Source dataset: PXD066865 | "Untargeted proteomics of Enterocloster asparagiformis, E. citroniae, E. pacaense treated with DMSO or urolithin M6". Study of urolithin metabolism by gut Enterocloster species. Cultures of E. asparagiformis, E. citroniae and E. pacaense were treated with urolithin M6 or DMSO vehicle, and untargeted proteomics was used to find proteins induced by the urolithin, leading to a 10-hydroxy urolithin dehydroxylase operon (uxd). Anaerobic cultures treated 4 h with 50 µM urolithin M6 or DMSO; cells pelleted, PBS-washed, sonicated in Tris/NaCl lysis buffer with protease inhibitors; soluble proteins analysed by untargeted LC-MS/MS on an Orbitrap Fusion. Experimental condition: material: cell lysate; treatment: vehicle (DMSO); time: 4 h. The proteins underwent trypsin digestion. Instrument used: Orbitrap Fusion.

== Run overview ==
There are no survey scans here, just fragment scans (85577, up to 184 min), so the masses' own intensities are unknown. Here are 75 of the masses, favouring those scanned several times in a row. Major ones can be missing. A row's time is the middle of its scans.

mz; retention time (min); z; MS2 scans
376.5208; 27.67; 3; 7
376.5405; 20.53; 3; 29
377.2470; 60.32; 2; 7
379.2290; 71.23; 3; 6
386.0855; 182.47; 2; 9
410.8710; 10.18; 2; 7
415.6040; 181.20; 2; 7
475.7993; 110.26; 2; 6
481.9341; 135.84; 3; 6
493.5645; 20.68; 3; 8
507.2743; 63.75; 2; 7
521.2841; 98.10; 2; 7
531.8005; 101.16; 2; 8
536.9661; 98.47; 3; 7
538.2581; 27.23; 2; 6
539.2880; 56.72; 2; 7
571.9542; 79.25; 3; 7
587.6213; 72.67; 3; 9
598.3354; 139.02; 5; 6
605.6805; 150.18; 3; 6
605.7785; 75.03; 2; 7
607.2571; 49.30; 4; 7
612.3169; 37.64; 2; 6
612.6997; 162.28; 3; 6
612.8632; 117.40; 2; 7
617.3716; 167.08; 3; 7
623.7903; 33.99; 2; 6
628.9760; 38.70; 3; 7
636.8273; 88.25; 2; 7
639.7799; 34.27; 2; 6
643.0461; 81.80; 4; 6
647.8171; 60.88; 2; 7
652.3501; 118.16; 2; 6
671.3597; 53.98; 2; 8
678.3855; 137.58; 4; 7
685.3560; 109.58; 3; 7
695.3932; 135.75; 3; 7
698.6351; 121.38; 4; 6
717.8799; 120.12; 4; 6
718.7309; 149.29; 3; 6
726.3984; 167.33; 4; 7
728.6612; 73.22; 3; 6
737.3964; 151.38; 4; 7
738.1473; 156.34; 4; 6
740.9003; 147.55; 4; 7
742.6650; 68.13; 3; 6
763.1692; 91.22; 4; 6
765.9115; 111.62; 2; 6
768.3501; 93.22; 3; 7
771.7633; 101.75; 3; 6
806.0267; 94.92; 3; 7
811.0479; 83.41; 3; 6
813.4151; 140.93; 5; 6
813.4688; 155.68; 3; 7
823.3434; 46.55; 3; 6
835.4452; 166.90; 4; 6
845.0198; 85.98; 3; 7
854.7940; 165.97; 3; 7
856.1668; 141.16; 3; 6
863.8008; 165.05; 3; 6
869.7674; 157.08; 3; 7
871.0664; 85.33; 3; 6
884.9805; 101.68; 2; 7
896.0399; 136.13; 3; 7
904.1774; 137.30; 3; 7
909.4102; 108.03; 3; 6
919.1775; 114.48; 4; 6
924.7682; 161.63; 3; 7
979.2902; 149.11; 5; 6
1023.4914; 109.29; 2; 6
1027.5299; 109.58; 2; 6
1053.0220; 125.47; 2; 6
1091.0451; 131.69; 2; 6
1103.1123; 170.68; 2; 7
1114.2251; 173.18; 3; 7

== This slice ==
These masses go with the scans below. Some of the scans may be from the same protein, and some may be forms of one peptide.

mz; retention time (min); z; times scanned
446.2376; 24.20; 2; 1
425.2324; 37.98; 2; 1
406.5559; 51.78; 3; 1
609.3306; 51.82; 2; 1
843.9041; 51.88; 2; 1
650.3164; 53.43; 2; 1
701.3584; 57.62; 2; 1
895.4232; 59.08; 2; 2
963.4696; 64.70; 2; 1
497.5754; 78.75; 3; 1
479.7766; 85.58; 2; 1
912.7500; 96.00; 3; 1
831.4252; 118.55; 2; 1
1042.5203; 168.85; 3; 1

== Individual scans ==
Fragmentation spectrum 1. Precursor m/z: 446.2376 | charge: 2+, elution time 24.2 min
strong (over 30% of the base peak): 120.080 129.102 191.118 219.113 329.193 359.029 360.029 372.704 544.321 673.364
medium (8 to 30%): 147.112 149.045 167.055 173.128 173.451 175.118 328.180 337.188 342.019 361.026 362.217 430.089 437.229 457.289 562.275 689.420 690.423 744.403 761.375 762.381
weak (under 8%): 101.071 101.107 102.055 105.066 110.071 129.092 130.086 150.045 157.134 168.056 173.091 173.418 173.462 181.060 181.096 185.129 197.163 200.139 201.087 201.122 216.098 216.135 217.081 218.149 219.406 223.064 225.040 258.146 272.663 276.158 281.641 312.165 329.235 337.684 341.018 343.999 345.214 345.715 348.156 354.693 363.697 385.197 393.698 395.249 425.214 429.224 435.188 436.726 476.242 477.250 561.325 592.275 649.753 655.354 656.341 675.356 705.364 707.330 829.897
Best hit: FAESKPGR
Match probability: 99%
Explained peaks: {"101.107": "immonium K", "102.055": "immonium E", "120.080": "immonium F", "173.091": "internal AE-CO", "175.118": "y1", "191.118": "a2", "201.087": "internal AE", "216.135": "internal SK", "217.081": "internal ES", "219.113": "b2", "272.663": "y5 2+", "312.165": "y3-NH3", "328.180": "y6-H2O 2+", "329.193": "y3", "337.188": "y6 2+", "348.156": "b3", "363.697": "y7-H2O 2+", "372.704": "y7 2+", "435.188": "b4", "437.229": "precursor-H2O 2+", "457.289": "y4", "544.321": "y5", "655.354": "y6-H2O", "656.341": "y6-NH3", "673.364": "y6", "744.403": "y7"}

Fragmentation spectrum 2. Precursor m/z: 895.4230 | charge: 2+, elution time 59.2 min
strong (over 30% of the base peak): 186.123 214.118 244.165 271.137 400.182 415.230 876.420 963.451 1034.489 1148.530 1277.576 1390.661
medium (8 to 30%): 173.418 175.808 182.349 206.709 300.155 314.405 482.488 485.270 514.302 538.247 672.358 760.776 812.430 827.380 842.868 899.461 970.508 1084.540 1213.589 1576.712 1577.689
Best hit: NVGEIENASGM[Oxidation]GTVGNPK
Match probability: 99%
Explained peaks: {"186.123": "a2", "214.118": "b2", "244.165": "y2", "271.137": "b3", "300.155": "internal GEI", "400.182": "b4", "415.230": "y4", "514.302": "y5", "672.358": "y7", "827.380": "b8", "876.420": "y9", "963.451": "y10", "1034.489": "y11", "1084.540": "y12-CH4SO", "1148.530": "y12", "1277.576": "y13", "1390.661": "y14", "1576.712": "y16"}

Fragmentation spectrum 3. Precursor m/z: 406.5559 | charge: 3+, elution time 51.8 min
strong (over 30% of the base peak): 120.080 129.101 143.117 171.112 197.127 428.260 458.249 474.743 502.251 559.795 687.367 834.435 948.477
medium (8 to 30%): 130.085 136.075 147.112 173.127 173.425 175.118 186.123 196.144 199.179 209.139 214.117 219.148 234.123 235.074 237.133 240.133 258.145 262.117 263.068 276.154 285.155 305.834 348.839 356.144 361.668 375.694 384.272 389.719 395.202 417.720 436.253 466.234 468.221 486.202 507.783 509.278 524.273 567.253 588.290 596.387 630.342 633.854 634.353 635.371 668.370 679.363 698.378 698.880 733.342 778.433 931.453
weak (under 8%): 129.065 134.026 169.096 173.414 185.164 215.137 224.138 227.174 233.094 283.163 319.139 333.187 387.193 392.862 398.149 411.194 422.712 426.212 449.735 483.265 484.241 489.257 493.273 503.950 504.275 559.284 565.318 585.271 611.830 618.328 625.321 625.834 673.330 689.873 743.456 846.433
Best hit: VAVNFGKPEEK
Match probability: 99%
Explained peaks: {"120.080": "immonium F", "129.101": "y1-H2O", "130.085": "y1-NH3", "143.117": "a2", "147.112": "y1", "171.112": "b2", "186.123": "internal GK", "214.117": "internal VN", "234.123": "internal NF-CO", "258.145": "y2-H2O", "262.117": "internal NF", "276.154": "y2", "285.155": "internal AVN", "319.139": "internal NFG", "356.144": "internal PEE", "387.193": "y3-H2O", "417.720": "y7 2+", "466.234": "y8-NH3 2+", "474.743": "y8 2+", "484.241": "y4-H2O", "502.251": "y4", "524.273": "y9 2+", "559.795": "y10 2+", "630.342": "y5", "687.367": "y6", "834.435": "y7", "931.453": "y8-NH3", "948.477": "y8"}

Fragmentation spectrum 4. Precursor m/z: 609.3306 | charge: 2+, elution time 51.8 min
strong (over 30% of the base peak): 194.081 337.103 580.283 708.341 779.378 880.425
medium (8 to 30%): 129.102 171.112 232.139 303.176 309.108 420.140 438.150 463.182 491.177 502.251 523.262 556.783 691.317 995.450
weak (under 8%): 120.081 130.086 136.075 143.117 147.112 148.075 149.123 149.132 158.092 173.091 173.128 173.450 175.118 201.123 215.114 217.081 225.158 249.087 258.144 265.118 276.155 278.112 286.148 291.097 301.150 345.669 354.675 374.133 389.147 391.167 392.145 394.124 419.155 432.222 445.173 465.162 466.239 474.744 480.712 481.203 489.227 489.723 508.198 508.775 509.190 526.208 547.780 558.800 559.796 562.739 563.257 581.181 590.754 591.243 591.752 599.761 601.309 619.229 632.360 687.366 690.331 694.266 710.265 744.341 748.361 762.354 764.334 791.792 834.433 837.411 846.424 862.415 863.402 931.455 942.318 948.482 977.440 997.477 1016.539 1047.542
Same neutral mass as scan 3, at another charge and at about the same time. Shared peaks include scan 3's y1, y2, y4, y6, y7, y8, y8 2+ and y10 2+.
Best hit: VAVNFGKPEEK
Match probability: 90%
Explained peaks: {"120.081": "immonium F", "129.102": "y1-H2O", "130.086": "y1-NH3", "143.117": "a2", "147.112": "y1", "171.112": "b2", "258.144": "y2-H2O", "276.155": "y2", "474.744": "y8 2+", "502.251": "y4", "559.796": "y10 2+", "687.366": "y6", "834.433": "y7", "931.455": "y8-NH3", "948.482": "y8", "1047.542": "y9"}

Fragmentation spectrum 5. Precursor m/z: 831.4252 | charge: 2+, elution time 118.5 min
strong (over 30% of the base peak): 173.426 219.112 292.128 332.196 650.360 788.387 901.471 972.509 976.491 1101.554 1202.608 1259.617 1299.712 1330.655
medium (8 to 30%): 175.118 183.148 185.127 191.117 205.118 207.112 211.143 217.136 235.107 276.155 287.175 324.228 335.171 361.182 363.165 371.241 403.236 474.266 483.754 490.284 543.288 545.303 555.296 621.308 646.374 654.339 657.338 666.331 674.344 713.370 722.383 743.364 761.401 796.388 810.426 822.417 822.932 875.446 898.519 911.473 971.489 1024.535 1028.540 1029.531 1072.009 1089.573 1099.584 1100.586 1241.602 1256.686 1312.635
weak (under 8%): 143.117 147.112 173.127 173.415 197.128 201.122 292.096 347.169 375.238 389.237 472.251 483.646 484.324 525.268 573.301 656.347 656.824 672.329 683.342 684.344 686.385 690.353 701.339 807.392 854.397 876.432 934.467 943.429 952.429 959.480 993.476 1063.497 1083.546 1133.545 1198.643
Best hit: FALAGTEALNEALGER
Match probability: 99%
Explained peaks: {"175.118": "y1", "185.127": "internal AL", "191.117": "a2", "219.112": "b2", "332.196": "b3", "361.182": "y3", "375.238": "a4", "403.236": "b4", "474.266": "y4", "543.288": "b6-H2O", "545.303": "y5", "621.308": "y12-H2O 2+", "656.824": "y13-H2O 2+", "672.329": "b7-H2O", "674.344": "y6", "690.353": "b7", "713.370": "y14-H2O 2+", "743.364": "b8-H2O", "788.387": "y7", "822.417": "precursor-H2O 2+", "901.471": "y8", "971.489": "b10-NH3", "972.509": "y9", "1083.546": "y10-H2O", "1101.554": "y10", "1202.608": "y11", "1241.602": "y12-H2O", "1259.617": "y12", "1312.635": "y13-H2O", "1330.655": "y13"}

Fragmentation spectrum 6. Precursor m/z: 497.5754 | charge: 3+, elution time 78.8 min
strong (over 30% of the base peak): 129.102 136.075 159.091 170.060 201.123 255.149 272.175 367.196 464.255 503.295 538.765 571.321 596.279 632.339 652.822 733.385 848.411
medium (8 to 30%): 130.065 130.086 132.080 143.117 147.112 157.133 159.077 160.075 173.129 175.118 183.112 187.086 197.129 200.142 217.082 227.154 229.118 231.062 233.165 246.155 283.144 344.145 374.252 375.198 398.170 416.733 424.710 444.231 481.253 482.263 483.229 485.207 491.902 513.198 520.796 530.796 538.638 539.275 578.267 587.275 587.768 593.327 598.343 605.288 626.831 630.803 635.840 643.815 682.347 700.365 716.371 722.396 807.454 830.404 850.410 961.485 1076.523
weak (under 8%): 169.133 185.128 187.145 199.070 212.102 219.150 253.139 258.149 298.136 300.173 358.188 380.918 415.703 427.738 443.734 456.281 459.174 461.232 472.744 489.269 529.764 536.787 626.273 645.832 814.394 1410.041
Best hit: WLDDLDTEEARK
Match probability: 99%
Explained peaks: {"129.102": "y1-H2O", "130.086": "y1-NH3", "147.112": "y1", "159.091": "immonium W", "199.070": "internal DT-H2O", "201.123": "internal LD-CO", "217.082": "internal DT", "229.118": "internal LD", "231.062": "internal DD", "272.175": "a2", "300.173": "b2", "344.145": "internal LDD", "358.188": "y6-H2O 2+", "367.196": "y6 2+", "374.252": "y3", "415.703": "y7-H2O 2+", "424.710": "y7 2+", "459.174": "internal DDLD", "481.253": "y8 2+", "491.902": "precursor-NH3 3+", "503.295": "y4", "529.764": "y9-H2O 2+", "538.765": "y9 2+", "587.275": "y10-H2O 2+", "587.768": "y10-NH3 2+", "596.279": "y10 2+", "632.339": "y5", "643.815": "y11-H2O 2+", "652.822": "y11 2+", "733.385": "y6", "830.404": "y7-H2O", "848.411": "y7", "1076.523": "y9"}

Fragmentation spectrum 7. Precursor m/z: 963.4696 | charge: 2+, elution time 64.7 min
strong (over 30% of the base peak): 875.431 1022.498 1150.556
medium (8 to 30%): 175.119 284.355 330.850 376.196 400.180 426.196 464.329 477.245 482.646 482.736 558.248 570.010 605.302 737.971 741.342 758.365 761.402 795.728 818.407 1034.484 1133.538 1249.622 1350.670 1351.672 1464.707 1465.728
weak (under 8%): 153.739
Best hit: TGTTTNTVQFGGGVQTNSR
Match probability: 99%
Explained peaks: {"175.119": "y1", "376.196": "y3", "477.245": "y4", "558.248": "b6-H2O", "605.302": "y5", "758.365": "b8-H2O", "761.402": "y7", "818.407": "y8", "875.431": "y9", "1022.498": "y10", "1034.484": "b10-NH3", "1133.538": "y11-NH3", "1150.556": "y11", "1249.622": "y12", "1350.670": "y13", "1351.672": "y13 M+1", "1464.707": "y14"}

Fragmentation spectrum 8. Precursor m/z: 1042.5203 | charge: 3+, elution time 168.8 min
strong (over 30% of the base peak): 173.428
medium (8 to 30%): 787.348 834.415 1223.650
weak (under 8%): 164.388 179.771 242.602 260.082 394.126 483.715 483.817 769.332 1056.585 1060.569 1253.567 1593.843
Best hit: TGEGEEALPAVFDSEVTAVYLLDETQTLK
Match probability: 60%
Explained peaks: {"769.332": "b8-H2O", "787.348": "b8", "834.415": "y7", "1060.569": "y9", "1223.650": "y10", "1593.843": "y14"}

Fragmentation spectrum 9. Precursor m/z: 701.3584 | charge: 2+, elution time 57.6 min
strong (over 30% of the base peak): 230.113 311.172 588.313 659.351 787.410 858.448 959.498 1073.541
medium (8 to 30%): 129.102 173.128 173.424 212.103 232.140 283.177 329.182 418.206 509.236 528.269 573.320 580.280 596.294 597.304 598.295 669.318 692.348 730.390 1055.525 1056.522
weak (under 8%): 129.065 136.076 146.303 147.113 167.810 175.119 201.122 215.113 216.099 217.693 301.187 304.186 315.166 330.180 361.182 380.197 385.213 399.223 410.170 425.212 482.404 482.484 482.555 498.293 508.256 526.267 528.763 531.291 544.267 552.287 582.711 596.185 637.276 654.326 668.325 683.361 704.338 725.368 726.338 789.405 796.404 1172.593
Best hit: GATVNTAGAAGLGEGR
Match probability: 99%
Explained peaks: {"129.065": "b2", "173.128": "internal TV-CO", "175.119": "y1", "201.122": "internal TV", "212.103": "b3-H2O", "215.113": "y2-NH3", "216.099": "internal NT", "230.113": "b3", "232.140": "y2", "301.187": "a4", "311.172": "b4-H2O", "315.166": "internal TVN", "329.182": "b4", "361.182": "y3", "418.206": "y4", "425.212": "b5-H2O", "526.267": "b6-H2O", "528.269": "y12-H2O 2+", "528.763": "y12-NH3 2+", "531.291": "y5", "544.267": "b6", "588.313": "y6", "597.304": "b7-H2O", "598.295": "b7-NH3", "654.326": "b8-H2O", "659.351": "y7", "692.348": "precursor-H2O 2+", "725.368": "b9-H2O", "726.338": "b9-NH3", "730.390": "y8", "787.410": "y9", "796.404": "b10-H2O", "858.448": "y10", "959.498": "y11", "1055.525": "y12-H2O", "1056.522": "y12-NH3", "1073.541": "y12", "1172.593": "y13"}

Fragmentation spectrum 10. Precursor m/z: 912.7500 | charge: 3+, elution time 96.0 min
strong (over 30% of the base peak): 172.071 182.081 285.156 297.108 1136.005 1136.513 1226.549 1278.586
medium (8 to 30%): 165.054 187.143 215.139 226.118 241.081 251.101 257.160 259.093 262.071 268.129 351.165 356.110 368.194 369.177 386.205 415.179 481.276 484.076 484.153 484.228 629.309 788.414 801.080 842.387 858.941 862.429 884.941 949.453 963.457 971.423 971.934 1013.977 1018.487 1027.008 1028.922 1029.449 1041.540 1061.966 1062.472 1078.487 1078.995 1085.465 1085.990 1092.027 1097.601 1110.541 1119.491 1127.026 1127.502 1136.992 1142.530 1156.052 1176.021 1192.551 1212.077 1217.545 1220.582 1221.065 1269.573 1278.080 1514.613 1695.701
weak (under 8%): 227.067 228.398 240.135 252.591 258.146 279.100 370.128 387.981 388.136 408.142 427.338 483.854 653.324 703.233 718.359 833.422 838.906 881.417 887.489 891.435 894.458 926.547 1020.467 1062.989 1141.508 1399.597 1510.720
Best hit: NGITIDGLEKPKDNIGEEEEEEDY
Match probability: 90%
Explained peaks: {"172.071": "b2", "182.081": "y1", "187.143": "internal IT-CO", "215.139": "internal IT", "240.135": "internal EK-H2O", "241.081": "internal EE-H2O", "257.160": "a3", "258.146": "internal EK", "259.093": "internal EE", "268.129": "b3-NH3", "279.100": "y2-H2O", "285.156": "b3", "297.108": "y2", "368.194": "b4-H2O", "369.177": "b4-NH3", "386.205": "b4", "388.136": "internal EEE", "408.142": "y3-H2O", "415.179": "internal DGLE", "481.276": "b5-H2O", "653.324": "b7-H2O", "1018.487": "b19-NH3 2+", "1027.008": "b19 2+", "1061.966": "y18 2+", "1062.472": "y18 2+ M+1", "1119.491": "y19 2+", "1156.052": "b21 2+", "1176.021": "y20 2+", "1217.545": "y21-H2O 2+", "1220.582": "b22 2+", "1226.549": "y21 2+", "1269.573": "b23-NH3 2+", "1278.080": "b23 2+", "1278.586": "b23 2+ M+1", "1695.701": "y14"}

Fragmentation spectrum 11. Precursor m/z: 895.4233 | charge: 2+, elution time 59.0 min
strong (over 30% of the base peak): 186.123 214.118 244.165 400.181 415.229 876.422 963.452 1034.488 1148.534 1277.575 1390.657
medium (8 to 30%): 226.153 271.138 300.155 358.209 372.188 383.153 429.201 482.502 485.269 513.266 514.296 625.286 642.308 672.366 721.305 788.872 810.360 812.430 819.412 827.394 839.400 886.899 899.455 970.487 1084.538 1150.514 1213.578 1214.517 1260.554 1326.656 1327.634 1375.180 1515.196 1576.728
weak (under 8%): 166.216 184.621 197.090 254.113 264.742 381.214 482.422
Same precursor as scan 2 and at about the same time. Shared peaks include scan 2's y7, y9, y10, y11, y12, y13, y14 and y16.
Best hit: NVGEIENASGM[Oxidation]GTVGNPK
Match probability: 99%
Explained peaks: {"186.123": "a2", "197.090": "b2-NH3", "214.118": "b2", "226.153": "y2-H2O", "244.165": "y2", "254.113": "b3-NH3", "271.138": "b3", "300.155": "internal GEI", "358.209": "y3", "372.188": "a4", "383.153": "b4-NH3", "400.181": "b4", "415.229": "y4", "485.269": "a5", "513.266": "b5", "514.296": "y5", "625.286": "b6-NH3", "642.308": "b6", "672.366": "y7", "788.872": "y16 2+", "810.360": "b8-NH3", "827.394": "b8", "876.422": "y9", "886.899": "precursor-NH3 2+", "899.455": "y10-CH4SO", "963.452": "y10", "970.487": "y11-CH4SO", "1034.488": "y11", "1084.538": "y12-CH4SO", "1148.534": "y12", "1213.578": "y13-CH4SO", "1260.554": "y13-NH3", "1277.575": "y13", "1326.656": "y14-CH4SO", "1390.657": "y14", "1576.728": "y16"}

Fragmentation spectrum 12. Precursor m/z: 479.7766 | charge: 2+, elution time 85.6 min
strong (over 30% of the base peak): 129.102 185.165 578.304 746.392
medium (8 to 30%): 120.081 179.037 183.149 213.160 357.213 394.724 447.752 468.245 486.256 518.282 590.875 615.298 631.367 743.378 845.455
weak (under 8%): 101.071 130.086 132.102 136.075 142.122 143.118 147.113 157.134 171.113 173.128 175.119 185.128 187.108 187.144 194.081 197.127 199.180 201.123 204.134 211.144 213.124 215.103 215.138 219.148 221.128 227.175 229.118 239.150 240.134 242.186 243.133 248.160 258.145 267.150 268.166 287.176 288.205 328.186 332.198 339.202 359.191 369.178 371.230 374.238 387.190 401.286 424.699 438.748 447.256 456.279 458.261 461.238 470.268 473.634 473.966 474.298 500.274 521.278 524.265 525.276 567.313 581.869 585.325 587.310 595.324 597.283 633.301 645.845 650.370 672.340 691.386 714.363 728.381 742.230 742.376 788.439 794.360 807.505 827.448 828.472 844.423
Best hit: IVDLKEEI
Match probability: 75%
Explained peaks: {"132.102": "y1", "185.165": "a2", "213.160": "b2", "243.133": "y2-H2O", "328.186": "b3", "357.213": "internal DLK", "369.178": "internal KEE-H2O", "371.230": "internal LKE", "387.190": "internal KEE", "456.279": "internal VDLK", "486.256": "internal DLKE", "500.274": "y4-H2O", "518.282": "y4", "631.367": "y5", "728.381": "y6-H2O", "746.392": "y6", "827.448": "b7", "845.455": "y7"}

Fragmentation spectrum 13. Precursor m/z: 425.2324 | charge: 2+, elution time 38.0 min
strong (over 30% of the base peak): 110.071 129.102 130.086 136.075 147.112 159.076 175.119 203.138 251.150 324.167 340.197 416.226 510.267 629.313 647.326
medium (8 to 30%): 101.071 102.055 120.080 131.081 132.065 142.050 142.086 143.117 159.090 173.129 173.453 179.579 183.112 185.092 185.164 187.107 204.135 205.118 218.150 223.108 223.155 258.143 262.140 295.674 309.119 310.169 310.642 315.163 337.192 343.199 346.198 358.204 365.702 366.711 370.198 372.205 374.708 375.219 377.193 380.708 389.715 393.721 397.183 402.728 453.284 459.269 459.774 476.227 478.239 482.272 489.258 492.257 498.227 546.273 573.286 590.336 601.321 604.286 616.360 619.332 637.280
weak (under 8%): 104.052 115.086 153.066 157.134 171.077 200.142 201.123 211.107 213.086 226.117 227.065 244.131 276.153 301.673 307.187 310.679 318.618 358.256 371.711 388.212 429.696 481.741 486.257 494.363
Best hit: TGTHIHLA
Match probability: 99%
Explained peaks: {"110.071": "immonium H", "131.081": "a2", "159.076": "b2", "203.138": "y2", "295.674": "y5 2+", "315.163": "b6-H2O 2+", "324.167": "b6 2+", "337.192": "y6-H2O 2+", "340.197": "y3", "346.198": "y6 2+", "365.702": "y7-H2O 2+", "374.708": "y7 2+", "380.708": "b7 2+", "397.183": "b4", "416.226": "precursor-H2O 2+", "453.284": "y4", "482.272": "a5", "489.258": "internal THIH", "492.257": "b5-H2O", "510.267": "b5", "590.336": "y5", "619.332": "a6", "629.313": "b6-H2O", "647.326": "b6"}

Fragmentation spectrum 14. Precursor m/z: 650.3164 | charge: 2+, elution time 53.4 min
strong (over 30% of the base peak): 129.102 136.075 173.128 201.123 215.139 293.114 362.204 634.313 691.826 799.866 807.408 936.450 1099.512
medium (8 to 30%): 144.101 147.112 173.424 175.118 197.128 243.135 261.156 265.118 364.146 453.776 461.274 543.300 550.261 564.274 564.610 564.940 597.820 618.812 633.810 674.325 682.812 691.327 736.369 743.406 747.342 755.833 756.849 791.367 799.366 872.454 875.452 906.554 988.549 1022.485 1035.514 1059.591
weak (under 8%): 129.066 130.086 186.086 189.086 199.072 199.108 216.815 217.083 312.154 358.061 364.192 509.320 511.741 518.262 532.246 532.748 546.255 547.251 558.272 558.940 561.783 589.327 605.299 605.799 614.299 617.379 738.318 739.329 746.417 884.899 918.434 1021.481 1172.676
Best hit: SIYEAM[Oxidation]QVTNK
Match probability: 99%
Explained peaks: {"129.102": "y1-H2O", "130.086": "y1-NH3", "136.075": "immonium Y", "147.112": "y1", "173.128": "a2", "201.123": "b2", "261.156": "y2", "362.204": "y3", "364.192": "b3", "461.274": "y4", "518.262": "y9-CH4SO 2+", "546.255": "b5-H2O", "550.261": "y9 2+", "564.274": "b5", "589.327": "y5", "736.369": "y6", "743.406": "y7-CH4SO", "807.408": "y7", "872.454": "y8-CH4SO", "918.434": "y8-H2O", "936.450": "y8", "1021.481": "b9-H2O", "1022.485": "b9-H2O M+1", "1035.514": "y9-CH4SO", "1099.512": "y9"}
Looks chimeric with: KIALEELSNKR (2+, m/z 650.88): y1 175.118, y5 617.379, y6 746.417, y8 988.549, y9 1059.591, y10 1172.676

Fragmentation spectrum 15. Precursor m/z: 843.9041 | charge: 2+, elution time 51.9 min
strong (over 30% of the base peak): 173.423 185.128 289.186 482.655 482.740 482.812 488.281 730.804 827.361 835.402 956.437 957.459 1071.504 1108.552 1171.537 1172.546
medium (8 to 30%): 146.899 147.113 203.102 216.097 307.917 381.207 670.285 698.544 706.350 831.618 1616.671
Best hit: IATTETNSYM[Oxidation]AAQAAK
Match probability: 90%
Explained peaks: {"147.113": "y1", "185.128": "b2", "289.186": "y3", "488.281": "y5", "706.350": "y7", "1171.537": "y11"}

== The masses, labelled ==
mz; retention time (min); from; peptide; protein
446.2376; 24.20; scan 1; FAESKPGR; carbamate kinase (C0D1E1)
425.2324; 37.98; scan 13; TGTHIHLA; carbamate kinase (C0D1E1)
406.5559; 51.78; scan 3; VAVNFGKPEEK; carbamate kinase (C0D1E1)
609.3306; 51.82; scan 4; VAVNFGKPEEK; carbamate kinase (C0D1E1)
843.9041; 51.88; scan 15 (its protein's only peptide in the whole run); IATTETNSYM[Oxidation]AAQAAK; fabH (rests on one peptide)
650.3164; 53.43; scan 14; SIYEAM[Oxidation]QVTNK; nifU
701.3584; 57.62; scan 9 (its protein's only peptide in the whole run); GATVNTAGAAGLGEGR; murL (rests on one peptide)
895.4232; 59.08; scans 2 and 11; NVGEIENASGM[Oxidation]GTVGNPK; nifU
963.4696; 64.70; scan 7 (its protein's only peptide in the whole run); TGTTTNTVQFGGGVQTNSR; Peptidase (A0A3E2VK09) (rests on one peptide)
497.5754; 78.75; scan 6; WLDDLDTEEARK; carbamate kinase (C0D1E1)
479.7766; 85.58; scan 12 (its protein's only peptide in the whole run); IVDLKEEI (uncertain); ATP-binding cassette domain-containing protein (A0A3E2V5A5), if the peptide is right (rests on one peptide)
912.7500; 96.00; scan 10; NGITIDGLEKPKDNIGEEEEEEDY; nifU
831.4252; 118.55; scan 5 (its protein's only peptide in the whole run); FALAGTEALNEALGER; Thermophilic metalloprotease (M29) (C0D4A2) (rests on one peptide)
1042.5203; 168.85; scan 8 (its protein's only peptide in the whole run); TGEGEEALPAVFDSEVTAVYLLDETQTLK (uncertain); Cyclic-di-AMP phosphodiesterase (C0CUJ4), if the peptide is right (rests on one peptide)

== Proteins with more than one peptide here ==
- Scans 1, 3, 4, 6 and 13: 4 peptides of carbamate kinase (CLOSTASPAR_03079, C0D1E1, [Clostridium] asparagiforme). These scans cover residues 150-172, 194-201 and 219-226 of its 226 residues.
- Scans 2, 10, 11 and 14: 3 peptides of Fe-S iron-sulfur cluster assembly protein, NifU family (nifU, C0CYL0, [Clostridium] asparagiforme). These scans cover residues 15-32, 77-87 and 122-145 of its 145 residues.